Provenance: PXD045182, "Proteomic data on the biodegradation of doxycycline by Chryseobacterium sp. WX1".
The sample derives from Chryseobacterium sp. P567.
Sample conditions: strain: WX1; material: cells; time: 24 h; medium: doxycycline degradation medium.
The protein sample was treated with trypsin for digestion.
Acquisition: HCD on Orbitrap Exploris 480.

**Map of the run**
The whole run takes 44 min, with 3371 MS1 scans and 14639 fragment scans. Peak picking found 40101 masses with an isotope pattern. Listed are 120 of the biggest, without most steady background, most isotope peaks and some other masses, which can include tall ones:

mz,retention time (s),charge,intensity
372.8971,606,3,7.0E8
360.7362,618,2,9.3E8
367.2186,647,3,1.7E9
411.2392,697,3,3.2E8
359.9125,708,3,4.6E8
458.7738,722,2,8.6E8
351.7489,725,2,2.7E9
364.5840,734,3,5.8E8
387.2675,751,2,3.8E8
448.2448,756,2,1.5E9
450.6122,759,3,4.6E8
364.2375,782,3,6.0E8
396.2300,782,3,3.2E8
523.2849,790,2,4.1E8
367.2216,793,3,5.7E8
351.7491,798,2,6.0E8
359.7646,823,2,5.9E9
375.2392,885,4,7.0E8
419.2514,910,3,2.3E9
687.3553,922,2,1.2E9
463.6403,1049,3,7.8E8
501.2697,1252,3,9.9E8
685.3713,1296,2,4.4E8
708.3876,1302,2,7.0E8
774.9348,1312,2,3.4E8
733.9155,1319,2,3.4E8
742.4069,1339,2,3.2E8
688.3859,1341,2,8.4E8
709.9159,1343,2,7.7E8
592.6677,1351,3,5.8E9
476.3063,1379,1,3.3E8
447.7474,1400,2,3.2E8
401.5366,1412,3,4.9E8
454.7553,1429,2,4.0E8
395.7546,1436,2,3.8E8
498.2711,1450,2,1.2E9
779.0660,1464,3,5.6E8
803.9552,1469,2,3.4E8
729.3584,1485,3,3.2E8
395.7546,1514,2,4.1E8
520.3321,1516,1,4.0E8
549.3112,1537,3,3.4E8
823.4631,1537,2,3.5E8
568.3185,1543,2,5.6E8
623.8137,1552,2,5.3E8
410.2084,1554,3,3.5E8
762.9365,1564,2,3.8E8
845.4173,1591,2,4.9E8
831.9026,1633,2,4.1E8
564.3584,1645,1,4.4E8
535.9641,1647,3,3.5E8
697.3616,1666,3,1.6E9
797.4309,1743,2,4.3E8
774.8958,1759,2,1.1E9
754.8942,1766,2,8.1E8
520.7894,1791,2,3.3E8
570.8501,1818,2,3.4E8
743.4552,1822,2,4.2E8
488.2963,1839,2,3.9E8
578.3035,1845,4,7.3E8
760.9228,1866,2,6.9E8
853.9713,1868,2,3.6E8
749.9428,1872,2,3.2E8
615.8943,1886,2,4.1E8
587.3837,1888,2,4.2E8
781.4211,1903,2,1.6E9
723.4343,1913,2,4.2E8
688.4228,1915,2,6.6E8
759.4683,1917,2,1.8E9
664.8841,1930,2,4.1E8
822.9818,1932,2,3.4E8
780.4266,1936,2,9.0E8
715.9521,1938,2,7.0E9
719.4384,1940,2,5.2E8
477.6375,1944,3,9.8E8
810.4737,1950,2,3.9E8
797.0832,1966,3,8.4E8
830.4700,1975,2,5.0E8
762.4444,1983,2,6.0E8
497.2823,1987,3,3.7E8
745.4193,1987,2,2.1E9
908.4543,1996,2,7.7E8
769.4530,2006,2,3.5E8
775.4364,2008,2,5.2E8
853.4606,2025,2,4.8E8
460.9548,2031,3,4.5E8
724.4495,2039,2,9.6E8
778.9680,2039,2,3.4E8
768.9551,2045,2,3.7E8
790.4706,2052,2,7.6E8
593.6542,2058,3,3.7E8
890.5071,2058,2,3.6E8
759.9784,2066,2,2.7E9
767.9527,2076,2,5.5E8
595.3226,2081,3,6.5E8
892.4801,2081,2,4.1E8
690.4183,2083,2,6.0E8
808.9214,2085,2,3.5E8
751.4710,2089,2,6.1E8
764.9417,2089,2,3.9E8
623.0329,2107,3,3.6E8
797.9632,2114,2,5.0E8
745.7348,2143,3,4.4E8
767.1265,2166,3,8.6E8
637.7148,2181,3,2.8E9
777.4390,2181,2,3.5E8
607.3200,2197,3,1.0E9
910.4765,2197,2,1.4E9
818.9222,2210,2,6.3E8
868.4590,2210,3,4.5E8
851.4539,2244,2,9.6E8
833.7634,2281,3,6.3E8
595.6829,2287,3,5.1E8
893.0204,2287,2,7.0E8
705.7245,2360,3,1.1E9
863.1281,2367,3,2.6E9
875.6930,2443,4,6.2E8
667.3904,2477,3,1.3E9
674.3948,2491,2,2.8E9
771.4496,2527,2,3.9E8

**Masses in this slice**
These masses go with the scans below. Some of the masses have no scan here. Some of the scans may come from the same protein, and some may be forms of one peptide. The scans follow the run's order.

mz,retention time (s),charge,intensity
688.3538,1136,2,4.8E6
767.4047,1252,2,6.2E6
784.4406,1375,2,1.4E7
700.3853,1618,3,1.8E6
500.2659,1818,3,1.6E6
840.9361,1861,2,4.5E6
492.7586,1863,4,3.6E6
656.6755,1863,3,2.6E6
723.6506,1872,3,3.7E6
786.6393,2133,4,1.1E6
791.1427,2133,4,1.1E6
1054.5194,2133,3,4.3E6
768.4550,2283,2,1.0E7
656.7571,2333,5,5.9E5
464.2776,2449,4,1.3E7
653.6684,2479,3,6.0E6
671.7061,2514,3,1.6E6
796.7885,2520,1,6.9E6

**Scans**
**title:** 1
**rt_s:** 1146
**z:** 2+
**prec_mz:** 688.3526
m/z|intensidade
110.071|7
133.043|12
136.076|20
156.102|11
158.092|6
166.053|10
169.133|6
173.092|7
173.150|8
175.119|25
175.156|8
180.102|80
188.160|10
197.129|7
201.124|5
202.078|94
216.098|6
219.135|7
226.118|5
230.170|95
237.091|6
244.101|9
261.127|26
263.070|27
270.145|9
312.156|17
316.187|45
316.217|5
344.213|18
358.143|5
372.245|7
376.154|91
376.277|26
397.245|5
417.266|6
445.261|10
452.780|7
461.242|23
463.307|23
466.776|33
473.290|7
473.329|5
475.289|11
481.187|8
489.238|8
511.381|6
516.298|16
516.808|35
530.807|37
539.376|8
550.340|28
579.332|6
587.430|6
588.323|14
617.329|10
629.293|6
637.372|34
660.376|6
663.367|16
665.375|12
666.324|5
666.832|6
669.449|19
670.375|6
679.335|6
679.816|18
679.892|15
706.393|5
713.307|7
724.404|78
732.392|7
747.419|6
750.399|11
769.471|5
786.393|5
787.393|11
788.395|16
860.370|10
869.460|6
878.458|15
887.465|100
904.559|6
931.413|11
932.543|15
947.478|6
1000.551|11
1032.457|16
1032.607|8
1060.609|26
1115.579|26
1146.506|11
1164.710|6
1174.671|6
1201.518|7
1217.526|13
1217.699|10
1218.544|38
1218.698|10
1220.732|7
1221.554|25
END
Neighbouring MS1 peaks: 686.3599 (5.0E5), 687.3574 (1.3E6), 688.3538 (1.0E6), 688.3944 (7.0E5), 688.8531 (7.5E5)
Rank 1: LM[+15.9949]DIYSSSSK[+229.1629]
Confidence: secure
Also possible: none found
Ions assigned: 887.465 y6, 230.170 whole tag, 376.154 b3, 724.404 y5, 637.372 y4, 550.340 y3, 1115.579 y8, 376.277 y1, 261.127 b2, 461.242 a4, 463.307 y2, 136.076 immonium Y, 312.156 b3-CH4SO, 1000.551 y7, 489.238 b4, 197.129 b2-CH4SO, 869.460 y6-H2O, 706.393 y5-H2O, 358.143 b3-H2O

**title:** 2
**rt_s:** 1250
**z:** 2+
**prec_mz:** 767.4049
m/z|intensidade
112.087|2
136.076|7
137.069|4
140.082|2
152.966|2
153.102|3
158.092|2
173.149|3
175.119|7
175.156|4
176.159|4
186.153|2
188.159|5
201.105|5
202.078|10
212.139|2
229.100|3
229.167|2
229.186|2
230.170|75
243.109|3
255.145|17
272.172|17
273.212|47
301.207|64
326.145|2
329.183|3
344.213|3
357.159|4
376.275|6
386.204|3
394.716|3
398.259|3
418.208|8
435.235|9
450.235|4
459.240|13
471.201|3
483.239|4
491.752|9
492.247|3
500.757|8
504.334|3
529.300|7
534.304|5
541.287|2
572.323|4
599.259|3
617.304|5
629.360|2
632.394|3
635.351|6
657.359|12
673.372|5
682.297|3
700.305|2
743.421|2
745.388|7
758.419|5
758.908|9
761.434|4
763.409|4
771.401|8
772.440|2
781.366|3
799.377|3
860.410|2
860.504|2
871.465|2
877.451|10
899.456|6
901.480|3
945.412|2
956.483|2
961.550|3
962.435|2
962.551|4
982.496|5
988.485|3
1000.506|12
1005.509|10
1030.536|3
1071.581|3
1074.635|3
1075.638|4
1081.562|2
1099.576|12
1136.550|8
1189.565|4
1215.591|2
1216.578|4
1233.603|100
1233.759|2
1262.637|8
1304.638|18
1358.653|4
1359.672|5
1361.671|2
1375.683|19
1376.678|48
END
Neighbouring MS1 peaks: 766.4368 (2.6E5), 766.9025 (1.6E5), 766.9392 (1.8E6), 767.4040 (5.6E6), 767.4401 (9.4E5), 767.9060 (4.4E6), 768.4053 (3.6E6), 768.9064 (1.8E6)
Rank 1: [+229.1629]-APMQNQTVYPR
Confidence: secure
Also possible: none found
Ions assigned: 1233.603 y10, 230.170 whole tag, 301.207 b1, 273.212 a1, 255.145 y2-NH3, 272.172 y2, 657.359 b4, 1099.576 b8, 1000.506 b7, 1005.509 y8, 877.451 y7, 435.235 y3, 1262.637 b9, 1136.550 y9, 771.401 b5, 418.208 y3-NH3, 529.300 b3, 136.076 immonium Y, 175.119 y1, 899.456 b6, 635.351 y5, 982.496 b7-H2O, 617.304 y10 2+, 534.304 y4, 201.105 internal PM-CO, 357.159 internal PMQ, 763.409 y6, 1216.578 y10-NH3, 492.247 internal QTVY, 243.109 internal QN, 599.259 internal PMQNQ, 229.100 internal PM, 988.485 y8-NH3, 1071.581 a8, 398.259 b2, 329.183 internal QTV, 471.201 internal PMQN, 1081.562 b8-H2O, 112.087 immonium R-NH3, 629.360 a4, 700.305 internal PMQNQT, 1215.591 y10-H2O, 158.092 y1-NH3, 871.465 a6

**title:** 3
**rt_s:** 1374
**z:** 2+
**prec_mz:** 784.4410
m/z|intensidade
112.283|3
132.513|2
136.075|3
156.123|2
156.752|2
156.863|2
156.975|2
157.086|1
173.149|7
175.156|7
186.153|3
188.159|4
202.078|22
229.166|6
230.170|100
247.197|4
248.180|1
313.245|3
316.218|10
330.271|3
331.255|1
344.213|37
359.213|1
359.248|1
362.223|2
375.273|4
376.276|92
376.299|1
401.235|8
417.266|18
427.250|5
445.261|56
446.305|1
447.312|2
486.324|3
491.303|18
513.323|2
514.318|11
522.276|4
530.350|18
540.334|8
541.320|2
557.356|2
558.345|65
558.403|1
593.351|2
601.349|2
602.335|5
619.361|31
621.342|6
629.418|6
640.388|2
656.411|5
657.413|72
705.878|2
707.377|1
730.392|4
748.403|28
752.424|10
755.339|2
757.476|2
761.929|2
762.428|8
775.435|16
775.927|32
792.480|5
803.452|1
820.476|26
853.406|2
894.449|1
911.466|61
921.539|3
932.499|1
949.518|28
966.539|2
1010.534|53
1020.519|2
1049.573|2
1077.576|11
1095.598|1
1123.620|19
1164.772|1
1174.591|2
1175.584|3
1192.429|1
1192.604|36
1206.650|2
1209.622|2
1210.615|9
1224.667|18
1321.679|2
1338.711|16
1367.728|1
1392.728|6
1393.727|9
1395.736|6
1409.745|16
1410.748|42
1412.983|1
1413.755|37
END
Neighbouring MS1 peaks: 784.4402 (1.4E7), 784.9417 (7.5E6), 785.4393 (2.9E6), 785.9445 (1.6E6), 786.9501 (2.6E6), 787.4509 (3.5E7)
Rank 1: [+229.1629]-NTIVYEQDK[+229.1629]
Confidence: secure
Also possible: none found
Ions assigned: 230.170 whole tag, 376.276 y1, 657.413 b4, 558.345 b3, 911.466 y5, 445.261 b2, 1010.534 y6, 344.213 b1, 1192.604 b8, 775.927 precursor-NH3 2+, 619.361 y3, 748.403 y4, 949.518 b6, 820.476 b5, 1123.620 y7, 530.350 a3, 417.266 a2, 491.303 y2, 1224.667 y8, 775.435 precursor-H2O 2+, 1077.576 b7, 316.218 a1, 540.334 b3-H2O, 629.418 a4, 792.480 a5, 427.250 b2-H2O, 602.335 y3-NH3, 730.392 y4-H2O, 136.075 immonium Y, 1175.584 b8-NH3, 601.349 y3-H2O, 541.320 b3-NH3, 640.388 b4-NH3, 1174.591 b8-H2O, 1206.650 y8-H2O, 359.248 y1-NH3, 932.499 b6-NH3, 803.452 b5-NH3

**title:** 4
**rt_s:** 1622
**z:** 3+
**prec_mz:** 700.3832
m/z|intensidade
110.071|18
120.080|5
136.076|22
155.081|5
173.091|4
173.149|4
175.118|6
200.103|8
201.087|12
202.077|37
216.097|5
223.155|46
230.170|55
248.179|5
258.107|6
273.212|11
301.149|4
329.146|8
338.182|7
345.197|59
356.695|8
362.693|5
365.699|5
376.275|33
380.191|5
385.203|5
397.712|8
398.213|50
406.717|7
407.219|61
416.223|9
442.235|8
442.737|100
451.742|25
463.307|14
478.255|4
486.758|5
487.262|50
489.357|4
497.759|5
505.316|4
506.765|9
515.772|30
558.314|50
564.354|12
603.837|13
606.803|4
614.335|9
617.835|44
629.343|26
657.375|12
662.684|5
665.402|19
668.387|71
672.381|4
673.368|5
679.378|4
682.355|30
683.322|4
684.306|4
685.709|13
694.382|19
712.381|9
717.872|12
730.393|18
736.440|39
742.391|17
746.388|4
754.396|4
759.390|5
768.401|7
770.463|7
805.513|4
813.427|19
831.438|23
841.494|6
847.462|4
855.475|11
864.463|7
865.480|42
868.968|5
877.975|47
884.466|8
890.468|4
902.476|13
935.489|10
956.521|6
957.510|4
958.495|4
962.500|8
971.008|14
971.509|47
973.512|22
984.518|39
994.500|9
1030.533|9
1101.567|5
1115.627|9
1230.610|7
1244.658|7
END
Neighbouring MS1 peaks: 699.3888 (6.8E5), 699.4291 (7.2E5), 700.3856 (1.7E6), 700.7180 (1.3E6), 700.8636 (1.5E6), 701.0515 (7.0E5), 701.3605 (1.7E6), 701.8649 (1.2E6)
Rank 1: [+229.1629]-DPTAQLEHEATTSK[+229.1629]I
Confidence: outside chance
Also possible: none found
Ions assigned: 345.197 b1, 230.170 whole tag, 558.314 y8 2+, 877.975 y14 2+, 984.518 b7, 694.382 precursor-H2O 3+, 110.071 immonium H, 742.391 b5, 855.475 b6, 614.335 b4, 1115.627 y8, 1244.658 y9, 956.521 a7, 868.968 y14-H2O 2+, 679.378 y10 2+, 489.357 y2

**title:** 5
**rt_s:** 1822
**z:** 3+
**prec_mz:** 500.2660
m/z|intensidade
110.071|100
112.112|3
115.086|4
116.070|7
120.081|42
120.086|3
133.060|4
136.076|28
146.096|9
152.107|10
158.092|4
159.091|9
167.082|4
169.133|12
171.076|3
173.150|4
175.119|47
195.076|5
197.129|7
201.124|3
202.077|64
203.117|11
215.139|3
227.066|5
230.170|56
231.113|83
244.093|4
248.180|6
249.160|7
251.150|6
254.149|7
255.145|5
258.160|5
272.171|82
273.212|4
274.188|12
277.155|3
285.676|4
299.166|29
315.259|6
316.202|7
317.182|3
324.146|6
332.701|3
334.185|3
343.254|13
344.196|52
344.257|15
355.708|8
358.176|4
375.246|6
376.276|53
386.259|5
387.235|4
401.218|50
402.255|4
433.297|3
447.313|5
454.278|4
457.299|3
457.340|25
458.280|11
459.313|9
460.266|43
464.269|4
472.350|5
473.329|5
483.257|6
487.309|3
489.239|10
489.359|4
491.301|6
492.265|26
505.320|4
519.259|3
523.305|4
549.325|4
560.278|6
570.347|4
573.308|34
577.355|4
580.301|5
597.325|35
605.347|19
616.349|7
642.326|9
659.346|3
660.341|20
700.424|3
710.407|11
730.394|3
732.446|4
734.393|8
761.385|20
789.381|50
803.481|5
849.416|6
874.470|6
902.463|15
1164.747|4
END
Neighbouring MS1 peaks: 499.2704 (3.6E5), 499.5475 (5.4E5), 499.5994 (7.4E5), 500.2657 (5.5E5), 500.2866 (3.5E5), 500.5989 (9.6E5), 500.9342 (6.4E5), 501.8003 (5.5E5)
Rank 1: [+229.1629]-IDN[+0.9840]SELHWVR
Confidence: secure
Also possible: none found
Ions assigned: 110.071 immonium H, 230.170 whole tag, 789.381 b5, 175.119 y1, 460.266 y3, 597.325 y4, 573.308 b3, 299.166 y4 2+, 761.385 a5, 660.341 b4, 902.463 b6, 343.254 b1, 274.188 y2, 458.280 b2, 710.407 y5, 159.091 immonium W, 642.326 b4-H2O, 355.708 y5 2+, 315.259 a1, 874.470 a6, 580.301 y4-NH3, 158.092 y1-NH3

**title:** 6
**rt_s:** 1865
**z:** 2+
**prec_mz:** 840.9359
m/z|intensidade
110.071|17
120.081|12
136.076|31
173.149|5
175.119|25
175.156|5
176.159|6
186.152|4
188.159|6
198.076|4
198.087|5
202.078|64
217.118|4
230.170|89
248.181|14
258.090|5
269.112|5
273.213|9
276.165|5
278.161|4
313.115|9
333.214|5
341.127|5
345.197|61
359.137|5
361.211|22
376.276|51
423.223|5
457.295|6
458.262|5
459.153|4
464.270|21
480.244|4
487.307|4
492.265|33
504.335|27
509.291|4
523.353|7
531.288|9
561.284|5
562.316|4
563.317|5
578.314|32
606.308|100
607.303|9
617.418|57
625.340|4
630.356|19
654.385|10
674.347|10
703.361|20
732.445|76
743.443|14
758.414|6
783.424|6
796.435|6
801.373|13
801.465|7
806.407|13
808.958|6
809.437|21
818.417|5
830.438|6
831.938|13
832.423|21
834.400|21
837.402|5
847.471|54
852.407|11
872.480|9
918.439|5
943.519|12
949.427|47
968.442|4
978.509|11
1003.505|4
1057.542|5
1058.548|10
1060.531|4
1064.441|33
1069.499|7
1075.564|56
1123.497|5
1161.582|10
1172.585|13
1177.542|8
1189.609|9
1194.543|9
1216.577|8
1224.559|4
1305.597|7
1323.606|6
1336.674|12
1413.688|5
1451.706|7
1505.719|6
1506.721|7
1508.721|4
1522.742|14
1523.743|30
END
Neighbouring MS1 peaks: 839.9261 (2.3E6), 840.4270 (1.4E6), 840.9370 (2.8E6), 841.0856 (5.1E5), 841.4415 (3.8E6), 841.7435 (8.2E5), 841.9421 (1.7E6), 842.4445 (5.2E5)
Rank 1: [+229.1629]-DFNPMN[+0.9840]DIQK[+229.1629]
Confidence: secure
Also possible: none found
Ions assigned: 606.308 b3, 230.170 whole tag, 732.445 y4, 345.197 b1, 617.418 y3, 1075.564 y7, 847.471 y5, 376.276 y1, 949.427 b6, 492.265 b2, 578.314 a3, 504.335 y2, 834.400 b5, 832.423 precursor-NH3 2+, 464.270 a2, 703.361 b4, 1172.585 y8-NH3, 831.938 precursor-H2O 2+, 806.407 a5, 1336.674 y9, 120.081 immonium F, 978.509 y6, 1189.609 y8, 1177.542 b8, 1305.597 b9, 830.438 y5-NH3, 459.153 internal PMN[+0.9840]D, 487.307 y2-NH3

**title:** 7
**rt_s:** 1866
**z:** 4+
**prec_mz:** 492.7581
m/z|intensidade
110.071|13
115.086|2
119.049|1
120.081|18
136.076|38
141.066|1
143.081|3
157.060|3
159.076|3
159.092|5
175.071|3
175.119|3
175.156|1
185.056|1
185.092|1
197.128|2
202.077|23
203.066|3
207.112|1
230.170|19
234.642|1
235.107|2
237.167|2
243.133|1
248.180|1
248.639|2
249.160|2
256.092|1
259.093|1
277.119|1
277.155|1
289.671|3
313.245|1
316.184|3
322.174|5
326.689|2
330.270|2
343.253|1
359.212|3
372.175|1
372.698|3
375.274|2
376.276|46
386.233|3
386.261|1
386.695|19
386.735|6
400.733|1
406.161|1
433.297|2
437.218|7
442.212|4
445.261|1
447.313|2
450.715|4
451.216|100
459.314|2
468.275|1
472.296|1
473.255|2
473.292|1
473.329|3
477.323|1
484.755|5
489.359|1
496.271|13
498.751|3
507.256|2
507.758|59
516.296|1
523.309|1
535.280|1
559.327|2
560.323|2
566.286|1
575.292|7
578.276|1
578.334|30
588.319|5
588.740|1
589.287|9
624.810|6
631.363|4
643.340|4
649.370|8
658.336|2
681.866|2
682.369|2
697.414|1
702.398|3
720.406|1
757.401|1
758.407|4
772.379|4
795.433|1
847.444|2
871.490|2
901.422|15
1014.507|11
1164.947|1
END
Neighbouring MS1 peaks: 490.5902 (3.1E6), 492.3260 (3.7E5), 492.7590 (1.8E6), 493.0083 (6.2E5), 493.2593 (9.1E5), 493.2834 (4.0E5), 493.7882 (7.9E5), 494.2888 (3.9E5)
Rank 1: [+229.1629]-EHFEELYAAASDK[+229.1629]
Confidence: secure
Also possible: none found
Ions assigned: 451.216 b5 2+, 507.758 b6 2+, 376.276 y1, 136.076 immonium Y, 578.334 y3, 386.695 b4 2+, 230.170 whole tag, 120.081 immonium F, 901.422 b5, 110.071 immonium H, 496.271 b2, 1014.507 b6, 589.287 b7 2+, 649.370 y4, 624.810 b8 2+, 322.174 b3 2+, 631.363 y4-H2O, 772.379 b4, 442.212 b5-H2O 2+, 643.340 b3, 175.071 internal SD-CO, 159.076 internal AS, 702.398 y5-H2O, 359.212 b1, 498.751 b6-H2O 2+, 203.066 internal SD, 289.671 y3 2+, 316.184 y4-H2O 2+, 143.081 internal AA, 235.107 internal YA, 115.086 internal AA-CO, 560.323 y3-H2O, 248.639 b2 2+, 249.160 internal LY-CO, 372.175 internal EEL, 259.093 internal EE, 406.161 internal FEE, 185.056 internal SD-H2O, 277.119 internal FE, 207.112 internal YA-CO, 277.155 internal LY, 473.292 y2-H2O, 468.275 a2, 141.066 internal AS-H2O, 243.133 internal EL, 720.406 y5

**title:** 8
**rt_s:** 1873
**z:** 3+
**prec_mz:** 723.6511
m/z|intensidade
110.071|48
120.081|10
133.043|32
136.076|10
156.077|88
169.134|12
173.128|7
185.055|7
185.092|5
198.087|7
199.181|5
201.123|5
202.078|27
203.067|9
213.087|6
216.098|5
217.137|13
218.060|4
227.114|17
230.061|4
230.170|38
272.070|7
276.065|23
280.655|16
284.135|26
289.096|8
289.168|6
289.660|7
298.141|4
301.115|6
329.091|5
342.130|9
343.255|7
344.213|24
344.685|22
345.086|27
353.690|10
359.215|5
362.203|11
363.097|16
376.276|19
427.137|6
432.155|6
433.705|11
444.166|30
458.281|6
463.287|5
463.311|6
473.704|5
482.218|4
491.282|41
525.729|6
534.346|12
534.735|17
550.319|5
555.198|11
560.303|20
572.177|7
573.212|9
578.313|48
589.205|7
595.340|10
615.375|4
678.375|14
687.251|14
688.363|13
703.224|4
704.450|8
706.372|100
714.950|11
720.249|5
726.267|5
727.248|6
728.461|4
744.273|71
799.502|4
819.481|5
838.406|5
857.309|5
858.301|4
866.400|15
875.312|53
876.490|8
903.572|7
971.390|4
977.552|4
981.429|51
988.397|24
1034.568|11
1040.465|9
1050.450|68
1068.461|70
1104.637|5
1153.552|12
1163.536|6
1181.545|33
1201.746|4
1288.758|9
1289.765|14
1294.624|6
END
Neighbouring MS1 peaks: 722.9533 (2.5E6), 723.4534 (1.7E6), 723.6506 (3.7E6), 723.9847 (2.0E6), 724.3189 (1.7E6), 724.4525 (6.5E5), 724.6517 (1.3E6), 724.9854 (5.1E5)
Rank 1: [+229.1629]-NFSQC[+57.0215]DSLLMGNEC[+57.0215]GAH
Confidence: secure
Also possible: none found
Ions assigned: 706.372 b4, 156.077 y1, 744.273 y7, 1068.461 b7, 1050.450 b7-H2O, 875.312 y8, 981.429 b6, 110.071 immonium H, 578.313 b3, 491.282 b2, 230.170 whole tag, 1181.545 b8, 133.043 immonium C(cam), 444.166 y4, 345.086 internal C[+57.0215]DS-H2O, 284.135 y3, 988.397 y9, 344.213 b1, 276.065 internal C[+57.0215]D, 560.303 b3-H2O, 227.114 y2, 363.097 internal C[+57.0215]DS, 866.400 b5, 687.251 y6, 678.375 a4, 688.363 b4-H2O, 1153.552 a8, 555.198 y5-H2O, 120.081 immonium F, 1040.465 a7, 573.212 y5, 203.067 internal DS, 289.096 internal QC[+57.0215], 173.128 internal SL-CO, 198.087 internal SQ-H2O, 185.055 internal DS-H2O, 301.115 internal GNE, 432.155 internal MGNE, 1294.624 b9, 1163.536 b8-H2O, 727.248 y7-NH3, 216.098 internal SQ, 550.319 a3, 838.406 a5, 463.287 a2, 201.123 internal SL, 726.267 y7-H2O, 857.309 y8-H2O, 218.060 internal C[+57.0215]G

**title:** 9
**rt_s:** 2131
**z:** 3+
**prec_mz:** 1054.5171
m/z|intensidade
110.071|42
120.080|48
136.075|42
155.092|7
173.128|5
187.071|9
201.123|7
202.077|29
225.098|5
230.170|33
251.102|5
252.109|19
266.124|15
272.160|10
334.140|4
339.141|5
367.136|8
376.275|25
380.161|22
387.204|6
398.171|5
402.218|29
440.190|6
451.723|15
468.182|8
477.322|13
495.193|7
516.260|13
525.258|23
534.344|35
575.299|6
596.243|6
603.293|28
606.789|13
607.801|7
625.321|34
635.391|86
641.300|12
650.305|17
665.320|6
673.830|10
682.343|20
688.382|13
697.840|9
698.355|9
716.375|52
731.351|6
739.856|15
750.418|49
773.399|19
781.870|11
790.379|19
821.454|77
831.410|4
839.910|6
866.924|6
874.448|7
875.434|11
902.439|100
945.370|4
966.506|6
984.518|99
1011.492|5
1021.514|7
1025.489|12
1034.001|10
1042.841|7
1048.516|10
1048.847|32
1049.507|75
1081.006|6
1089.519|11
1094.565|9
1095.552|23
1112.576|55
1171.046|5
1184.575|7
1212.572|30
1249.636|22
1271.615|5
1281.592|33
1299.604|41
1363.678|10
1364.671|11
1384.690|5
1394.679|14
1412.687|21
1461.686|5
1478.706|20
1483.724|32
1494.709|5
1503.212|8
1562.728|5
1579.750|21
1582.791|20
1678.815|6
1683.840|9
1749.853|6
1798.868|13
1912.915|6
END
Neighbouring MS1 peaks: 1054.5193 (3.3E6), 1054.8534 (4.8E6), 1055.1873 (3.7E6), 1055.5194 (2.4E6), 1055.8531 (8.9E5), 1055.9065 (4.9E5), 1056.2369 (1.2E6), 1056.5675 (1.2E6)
Rank 1: [+229.1629]-GDNSIGEFYSIAVTN[+0.9840]NHQYADTGTK[+229.1629]
Confidence: probable
Also possible: [+229.1629]-GDNSIGEFYSIAVTNN[+0.9840]HQYADTGTK[+229.1629] [outside chance]
Ions assigned (top candidate): 902.439 b7, 984.518 y7, 635.391 y4, 821.454 y6, 1049.507 b8, 1112.576 y8, 716.375 b5, 750.418 y5, 120.080 immonium F, 136.075 immonium Y, 110.071 immonium H, 1299.604 b10, 534.344 y3, 625.321 y9 2+, 230.170 whole tag, 1281.592 b10-H2O, 1483.724 b12, 1048.847 precursor-NH3 3+, 1212.572 b9, 402.218 b2, 603.293 b4, 376.275 y1, 1095.552 y8-NH3, 380.161 internal FYS-H2O, 1249.636 y9, 1579.750 y12, 1412.687 b11, 1582.791 b13, 682.343 y10 2+, 1478.706 y11, 252.109 internal NH, 790.379 y12 2+, 773.399 b6, 266.124 internal HQ, 739.856 y11 2+, 1394.679 b11-H2O, 516.260 b3, 688.382 a5, 1798.868 b15, 477.322 y2, 1025.489 b17 2+, 875.434 y14 2+, 1364.671 y10 M+1, 1089.519 b18 2+, 781.870 y12-NH3 2+, 1363.678 y10, 1048.516 precursor-H2O 3+, 673.830 y10-NH3 2+, 272.160 internal SIA, 1683.840 b14, 1094.565 y8-H2O, 187.071 internal GE, 468.182 internal TN[+0.9840]NH, 367.136 internal N[+0.9840]NH, 1184.575 a9, 874.448 a7, 495.193 internal N[+0.9840]NHQ, 201.123 internal SI, 1021.514 a8, 575.299 a4, 1912.915 b16, 966.506 y7-H2O, 866.924 y14-NH3 2+, 1081.006 b18-NH3 2+, 1678.815 y13, 1749.853 y14, 839.910 y13 2+, 398.171 internal FYS, 1384.690 a11, 1562.728 y12-NH3, 1171.046 b19 2+, 1461.686 y11-NH3, 1271.615 y21-NH3 2+, 173.128 internal SI-CO, 251.102 internal YS, 334.140 internal GEF

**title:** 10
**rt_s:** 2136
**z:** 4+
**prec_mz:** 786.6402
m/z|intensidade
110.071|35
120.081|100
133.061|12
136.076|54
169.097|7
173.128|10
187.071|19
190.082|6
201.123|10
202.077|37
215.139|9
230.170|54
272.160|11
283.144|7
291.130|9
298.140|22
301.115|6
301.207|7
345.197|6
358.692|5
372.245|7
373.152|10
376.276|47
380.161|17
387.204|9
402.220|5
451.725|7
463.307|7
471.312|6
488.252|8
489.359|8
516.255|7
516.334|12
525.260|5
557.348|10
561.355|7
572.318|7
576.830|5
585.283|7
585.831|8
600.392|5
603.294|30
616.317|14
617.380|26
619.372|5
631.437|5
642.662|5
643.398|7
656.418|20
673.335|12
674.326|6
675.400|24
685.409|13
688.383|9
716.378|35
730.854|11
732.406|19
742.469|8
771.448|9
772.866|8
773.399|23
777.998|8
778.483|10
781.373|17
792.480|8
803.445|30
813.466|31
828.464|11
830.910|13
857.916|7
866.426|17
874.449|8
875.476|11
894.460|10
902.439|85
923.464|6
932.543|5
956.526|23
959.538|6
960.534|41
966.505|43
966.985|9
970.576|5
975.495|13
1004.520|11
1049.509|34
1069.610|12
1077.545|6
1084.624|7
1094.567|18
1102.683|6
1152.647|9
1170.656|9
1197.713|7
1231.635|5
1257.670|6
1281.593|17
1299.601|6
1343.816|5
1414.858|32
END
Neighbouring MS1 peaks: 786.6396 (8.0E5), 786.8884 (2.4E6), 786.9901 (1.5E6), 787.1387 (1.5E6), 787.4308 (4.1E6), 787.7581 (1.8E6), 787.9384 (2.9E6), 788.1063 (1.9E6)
Rank 1: [+229.1629]-GDNSIGEFYSIAVTN[-17.0265]NHQYADTGTK[+229.1629]
Confidence: outside chance
Also possible: [+229.1629]-GDNSIGEFYSIAVTNN[-17.0265]HQYADTGTK[+229.1629] [outside chance]; [+229.1629]-GDNSIGEFYSIAVTNNHQ[-17.0265]YADTGTK[+229.1629] [outside chance]
Ions assigned (top candidate): 120.081 immonium F, 902.439 b7, 136.076 immonium Y, 230.170 whole tag, 376.276 y1, 716.378 b5, 110.071 immonium H, 1049.509 b8, 603.294 b4, 803.445 y6-H2O, 617.380 y4-H2O, 773.399 b6, 298.140 internal VTN[-17.0265], 732.406 y5-H2O, 187.071 internal GE, 1094.567 y8-H2O, 866.426 y14 2+, 781.373 y12 2+, 1281.593 b10-H2O, 616.317 y9-H2O 2+, 830.910 y13 2+, 673.335 y10-H2O 2+, 516.334 y3-H2O, 272.160 internal SIA, 730.854 y11 2+, 173.128 internal SI-CO, 201.123 internal SI, 688.383 a5, 772.866 y12-NH3 2+, 874.449 a7, 516.255 b3, 585.283 b4-H2O, 857.916 y14-NH3 2+, 1299.601 b10, 402.220 b2, 1231.635 y9-H2O

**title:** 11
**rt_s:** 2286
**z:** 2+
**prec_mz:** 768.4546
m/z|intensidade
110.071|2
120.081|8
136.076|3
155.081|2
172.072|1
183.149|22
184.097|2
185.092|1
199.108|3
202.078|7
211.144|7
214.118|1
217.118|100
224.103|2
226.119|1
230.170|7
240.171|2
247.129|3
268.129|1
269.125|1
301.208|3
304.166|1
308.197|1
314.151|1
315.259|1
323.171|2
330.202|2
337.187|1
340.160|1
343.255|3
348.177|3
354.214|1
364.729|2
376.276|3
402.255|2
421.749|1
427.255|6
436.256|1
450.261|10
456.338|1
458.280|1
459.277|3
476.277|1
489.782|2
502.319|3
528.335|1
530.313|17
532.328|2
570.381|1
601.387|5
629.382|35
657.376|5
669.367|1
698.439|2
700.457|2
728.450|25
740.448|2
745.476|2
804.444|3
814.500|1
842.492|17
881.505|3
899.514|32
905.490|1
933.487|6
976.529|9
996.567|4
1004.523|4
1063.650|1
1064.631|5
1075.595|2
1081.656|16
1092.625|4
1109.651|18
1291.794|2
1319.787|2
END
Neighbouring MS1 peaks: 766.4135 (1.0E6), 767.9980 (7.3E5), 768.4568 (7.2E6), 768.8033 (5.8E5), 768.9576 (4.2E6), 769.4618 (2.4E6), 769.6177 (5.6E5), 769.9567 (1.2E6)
Rank 1: [+229.1629]-ATGAVVNGPIPLPT
Confidence: secure
Also possible: none found
Ions assigned: 217.118 y2, 629.382 b5, 899.514 b8, 728.450 b6, 183.149 internal PI-CO, 1109.651 b10, 530.313 b4, 842.492 b7, 1081.656 a10, 211.144 internal PI, 230.170 whole tag, 427.255 y4, 601.387 a5, 1092.625 b10-NH3, 996.567 b9, 199.108 y2-H2O, 881.505 b8-H2O, 502.319 a4, 459.277 b3, 301.208 b1, 402.255 b2, 155.081 internal GP, 1319.787 b12, 330.202 y3, 700.457 a6, 1291.794 a12, 814.500 a7, 172.072 internal NG, 269.125 internal NGP, 214.118 internal VN, 308.197 internal PIP

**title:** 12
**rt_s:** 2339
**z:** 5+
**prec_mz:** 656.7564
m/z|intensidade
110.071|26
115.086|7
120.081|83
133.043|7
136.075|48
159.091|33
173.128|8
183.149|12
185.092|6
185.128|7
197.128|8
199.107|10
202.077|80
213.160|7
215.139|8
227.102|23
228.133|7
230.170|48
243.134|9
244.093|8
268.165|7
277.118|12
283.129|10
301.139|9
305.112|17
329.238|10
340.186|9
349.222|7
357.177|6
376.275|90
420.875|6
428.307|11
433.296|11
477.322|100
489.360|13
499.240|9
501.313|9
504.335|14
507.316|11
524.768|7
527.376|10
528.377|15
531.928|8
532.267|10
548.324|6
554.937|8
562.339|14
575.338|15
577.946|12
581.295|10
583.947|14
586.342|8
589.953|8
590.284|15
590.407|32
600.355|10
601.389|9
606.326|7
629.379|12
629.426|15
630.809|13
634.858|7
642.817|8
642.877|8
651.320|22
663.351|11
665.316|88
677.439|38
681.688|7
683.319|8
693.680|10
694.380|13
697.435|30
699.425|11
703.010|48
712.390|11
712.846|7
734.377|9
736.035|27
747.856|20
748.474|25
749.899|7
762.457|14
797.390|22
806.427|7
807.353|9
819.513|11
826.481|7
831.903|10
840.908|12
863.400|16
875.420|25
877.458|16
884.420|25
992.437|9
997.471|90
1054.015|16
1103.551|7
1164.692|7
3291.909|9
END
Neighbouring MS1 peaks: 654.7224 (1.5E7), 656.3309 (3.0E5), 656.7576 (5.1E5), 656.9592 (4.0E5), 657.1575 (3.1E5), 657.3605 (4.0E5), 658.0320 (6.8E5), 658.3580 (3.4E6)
Rank 1: [+229.1629]-AMGEHHRPDYAVSSPEIVLAAAASITK[+229.1629]
Confidence: secure
Also possible: none found
Ions assigned: 477.322 y2, 997.471 b16 2+, 376.275 y1, 665.316 b16 3+, 703.010 b17 3+, 230.170 whole tag, 136.075 immonium Y, 677.439 y4, 590.407 y3, 736.035 b18 3+, 110.071 immonium H, 748.474 y5, 875.420 b14-H2O 2+, 884.420 b14 2+, 227.102 internal PE, 797.390 b12 2+, 747.856 b11 2+, 1054.015 b17 2+, 590.284 b14 3+ M+1, 630.809 b9 2+, 840.908 b13 2+, 699.425 y12-H2O 2+, 819.513 y6, 831.903 b13-H2O 2+, 199.107 internal PE-CO, 532.267 b12 3+ M+1, 340.186 internal PEI, 243.134 internal EI, 589.953 b14 3+, 197.128 internal IT-H2O, 215.139 internal IT, 531.928 b12 3+, 185.128 internal LA, 213.160 internal IV, 524.768 b7 2+, 1103.551 b18 2+, 185.092 internal SP, 420.875 b9 3+

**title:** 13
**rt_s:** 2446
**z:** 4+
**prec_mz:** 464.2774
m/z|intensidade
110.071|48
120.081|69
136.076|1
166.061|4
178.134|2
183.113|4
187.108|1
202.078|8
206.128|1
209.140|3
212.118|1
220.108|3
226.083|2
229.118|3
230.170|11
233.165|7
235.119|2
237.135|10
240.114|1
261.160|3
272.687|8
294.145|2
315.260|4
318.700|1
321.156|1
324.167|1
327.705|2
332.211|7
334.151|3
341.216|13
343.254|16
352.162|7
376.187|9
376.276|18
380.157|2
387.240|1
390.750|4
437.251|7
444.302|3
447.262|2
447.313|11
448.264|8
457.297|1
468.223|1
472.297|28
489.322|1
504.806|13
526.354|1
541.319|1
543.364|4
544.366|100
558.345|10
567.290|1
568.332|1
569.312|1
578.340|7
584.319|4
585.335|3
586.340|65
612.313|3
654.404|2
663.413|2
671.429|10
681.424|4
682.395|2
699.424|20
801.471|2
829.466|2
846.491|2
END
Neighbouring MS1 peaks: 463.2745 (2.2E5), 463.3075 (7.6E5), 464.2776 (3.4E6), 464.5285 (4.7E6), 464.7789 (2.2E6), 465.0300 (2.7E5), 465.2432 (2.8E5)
Rank 1: [+229.1629]-LENLFLDVHPAK[+229.1629]
Confidence: secure
Also possible: none found
Ions assigned: 544.366 y3, 120.081 immonium F, 586.340 b3, 110.071 immonium H, 472.297 b2, 699.424 b4, 376.276 y1, 343.254 b1, 504.806 y7 2+, 341.216 y4 2+, 447.313 y2, 230.170 whole tag, 671.429 a4, 558.345 a3, 237.135 internal VH, 376.187 internal FLD, 272.687 y3 2+, 448.264 y6 2+, 578.340 y8 2+, 233.165 internal LF-CO, 352.162 internal DVH, 681.424 y4, 315.260 a1, 390.750 y5 2+, 209.140 internal VH-CO, 444.302 a2, 229.118 internal LD, 261.160 internal LF, 682.395 b4-NH3, 663.413 y4-H2O, 235.119 internal HP, 846.491 b5, 829.466 b5-NH3, 568.332 b3-H2O, 569.312 b3-NH3, 526.354 y3-H2O

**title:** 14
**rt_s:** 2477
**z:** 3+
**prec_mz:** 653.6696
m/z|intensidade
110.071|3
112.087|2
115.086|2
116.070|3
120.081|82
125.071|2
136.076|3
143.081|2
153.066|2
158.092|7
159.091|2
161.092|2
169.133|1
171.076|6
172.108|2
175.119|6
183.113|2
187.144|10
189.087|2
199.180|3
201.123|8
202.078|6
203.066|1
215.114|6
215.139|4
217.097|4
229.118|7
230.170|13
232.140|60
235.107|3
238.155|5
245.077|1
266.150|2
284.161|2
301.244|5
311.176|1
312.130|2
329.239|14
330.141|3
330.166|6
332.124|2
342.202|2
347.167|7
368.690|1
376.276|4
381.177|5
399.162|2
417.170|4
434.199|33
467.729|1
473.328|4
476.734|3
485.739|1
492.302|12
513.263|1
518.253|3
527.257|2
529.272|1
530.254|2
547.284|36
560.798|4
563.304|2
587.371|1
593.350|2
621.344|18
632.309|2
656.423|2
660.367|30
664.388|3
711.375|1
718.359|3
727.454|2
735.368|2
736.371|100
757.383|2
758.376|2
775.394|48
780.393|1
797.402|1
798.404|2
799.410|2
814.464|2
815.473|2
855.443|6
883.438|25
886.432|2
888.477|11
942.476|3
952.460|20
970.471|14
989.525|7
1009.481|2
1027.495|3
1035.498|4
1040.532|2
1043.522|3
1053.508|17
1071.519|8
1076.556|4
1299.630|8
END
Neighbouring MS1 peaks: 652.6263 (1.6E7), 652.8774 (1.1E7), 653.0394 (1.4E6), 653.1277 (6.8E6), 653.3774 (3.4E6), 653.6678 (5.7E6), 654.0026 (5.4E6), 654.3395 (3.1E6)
Rank 1: [+229.1629]-VYEDFSTLDLISDGR
Confidence: secure
Also possible: none found
Ions assigned: 736.371 b4, 120.081 immonium F, 232.140 y2, 775.394 y7, 547.284 y5, 434.199 y4, 660.367 y6, 883.438 b5, 952.460 b6-H2O, 621.344 b3, 1053.508 b7-H2O, 329.239 b1, 970.471 b6, 230.170 whole tag, 492.302 b2, 888.477 y8, 187.144 internal TL-CO, 1071.519 b7, 1299.630 b9, 201.123 internal IS, 347.167 y3, 229.118 internal LD, 989.525 y9, 158.092 y1-NH3, 330.166 internal TLD, 215.114 y2-NH3, 171.076 internal ST-H2O, 855.443 a5, 175.119 y1, 301.244 a1, 217.097 internal FS-H2O, 417.170 y4-NH3, 1076.556 y10, 215.139 internal TL, 235.107 internal FS, 136.076 immonium Y, 718.359 b4-H2O, 942.476 a6, 1043.522 a7, 330.141 y3-NH3, 593.350 a3, 757.383 y7-H2O, 189.087 internal ST, 342.202 internal LDL, 112.087 immonium R-NH3, 161.092 internal ST-CO, 183.113 internal IS-H2O, 530.254 y5-NH3, 529.272 y5-H2O, 245.077 internal ED, 203.066 internal SD

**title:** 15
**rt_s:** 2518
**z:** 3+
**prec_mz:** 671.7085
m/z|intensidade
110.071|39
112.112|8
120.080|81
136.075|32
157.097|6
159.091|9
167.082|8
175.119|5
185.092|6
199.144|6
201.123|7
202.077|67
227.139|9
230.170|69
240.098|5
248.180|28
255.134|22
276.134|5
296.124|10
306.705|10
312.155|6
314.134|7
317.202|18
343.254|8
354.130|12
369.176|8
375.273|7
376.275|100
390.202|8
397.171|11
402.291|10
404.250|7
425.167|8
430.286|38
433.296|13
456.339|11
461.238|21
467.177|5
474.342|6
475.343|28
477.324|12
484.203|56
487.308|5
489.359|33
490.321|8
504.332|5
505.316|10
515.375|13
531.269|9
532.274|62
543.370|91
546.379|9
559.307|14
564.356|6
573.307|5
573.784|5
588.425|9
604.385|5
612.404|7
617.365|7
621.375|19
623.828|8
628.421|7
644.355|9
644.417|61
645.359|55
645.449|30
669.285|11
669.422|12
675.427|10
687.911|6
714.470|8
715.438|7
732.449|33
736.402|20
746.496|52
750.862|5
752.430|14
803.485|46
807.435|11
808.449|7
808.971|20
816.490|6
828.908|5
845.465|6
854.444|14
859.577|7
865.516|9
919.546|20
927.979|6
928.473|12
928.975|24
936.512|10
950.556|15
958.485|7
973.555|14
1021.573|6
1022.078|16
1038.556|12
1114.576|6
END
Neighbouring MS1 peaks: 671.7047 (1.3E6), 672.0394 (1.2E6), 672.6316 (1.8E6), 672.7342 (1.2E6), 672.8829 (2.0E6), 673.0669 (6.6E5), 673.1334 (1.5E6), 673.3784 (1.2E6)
Rank 1: [+229.1629]-IIFEAFQQADGSTK[+229.1629]
Confidence: secure
Also possible: none found
Ions assigned: 376.275 y1, 120.080 immonium F, 230.170 whole tag, 803.485 b5, 732.449 b4, 461.238 internal IFEA, 736.402 y5, 621.375 y4, 950.556 b6, 477.324 y2, 807.435 y6, 456.339 b2, 343.254 b1, 390.202 internal IFE, 564.356 y3

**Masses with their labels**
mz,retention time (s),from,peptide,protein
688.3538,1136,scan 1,LM[+15.9949]DIYSSSSK[+229.1629],rpsJ
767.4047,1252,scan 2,[+229.1629]-APMQNQTVYPR,LLM class flavin-dependent oxidoreductase (A0A411DPB8)
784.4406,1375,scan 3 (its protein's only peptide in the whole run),[+229.1629]-NTIVYEQDK[+229.1629],Radical SAM protein (A0A411DS49) (rests on one peptide)
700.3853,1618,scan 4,[+229.1629]-DPTAQLEHEATTSK[+229.1629]I (only a guess),"sufB, if the peptide is right"
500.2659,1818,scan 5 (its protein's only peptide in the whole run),[+229.1629]-IDN[+0.9840]SELHWVR,mnmA (rests on one peptide)
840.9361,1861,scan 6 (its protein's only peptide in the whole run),[+229.1629]-DFNPMN[+0.9840]DIQK[+229.1629],tatA (rests on one peptide)
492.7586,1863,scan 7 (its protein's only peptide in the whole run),[+229.1629]-EHFEELYAAASDK[+229.1629],N-acetyltransferase (A0A411DTH6) (rests on one peptide)
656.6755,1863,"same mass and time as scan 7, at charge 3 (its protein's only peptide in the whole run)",[+229.1629]-EHFEELYAAASDK[+229.1629],N-acetyltransferase (A0A411DTH6) (rests on one peptide)
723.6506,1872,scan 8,[+229.1629]-NFSQC[+57.0215]DSLLMGNEC[+57.0215]GAH,sufB
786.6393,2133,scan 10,[+229.1629]-GDNSIGEFYSIAVTN[-17.0265]NHQYADTGTK[+229.1629] (only a guess),"sufB, if the peptide is right"
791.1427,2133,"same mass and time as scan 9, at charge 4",[+229.1629]-GDNSIGEFYSIAVTN[+0.9840]NHQYADTGTK[+229.1629] (site uncertain),sufB
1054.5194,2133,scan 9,[+229.1629]-GDNSIGEFYSIAVTN[+0.9840]NHQYADTGTK[+229.1629] (site uncertain),sufB
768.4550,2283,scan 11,[+229.1629]-ATGAVVNGPIPLPT,rpsJ
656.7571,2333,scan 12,[+229.1629]-AMGEHHRPDYAVSSPEIVLAAAASITK[+229.1629],LLM class flavin-dependent oxidoreductase (A0A411DPB8)
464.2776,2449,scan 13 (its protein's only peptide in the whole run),[+229.1629]-LENLFLDVHPAK[+229.1629],bshC (rests on one peptide)
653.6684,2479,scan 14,[+229.1629]-VYEDFSTLDLISDGR,LLM class flavin-dependent oxidoreductase (A0A411DPB8)
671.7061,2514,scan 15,[+229.1629]-IIFEAFQQADGSTK[+229.1629],histidine kinase (A0AAD1DUP2)
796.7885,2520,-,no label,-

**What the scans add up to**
- Scans 1 and 11: 2 peptides of Small ribosomal subunit protein uS10 (rpsJ, A0A0N0ZUR8, Chryseobacterium indologenes). These scans cover residues 30-43 and 72-81 of its 101 residues.
- Scans 2, 12 and 14: 3 peptides of LLM class flavin-dependent oxidoreductase (EU348_13920, A0A411DPB8, Chryseobacterium indologenes). These scans cover residues 46-72, 91-105 and 157-167 of its 341 residues.
- Scans 8 and 9: 2 peptides of Fe-S cluster assembly protein SufB (sufB, A0A411DRQ0, Chryseobacterium indologenes). These scans cover residues 323-347 and 388-404 of its 482 residues. Scans 4 and 10 may belong here too.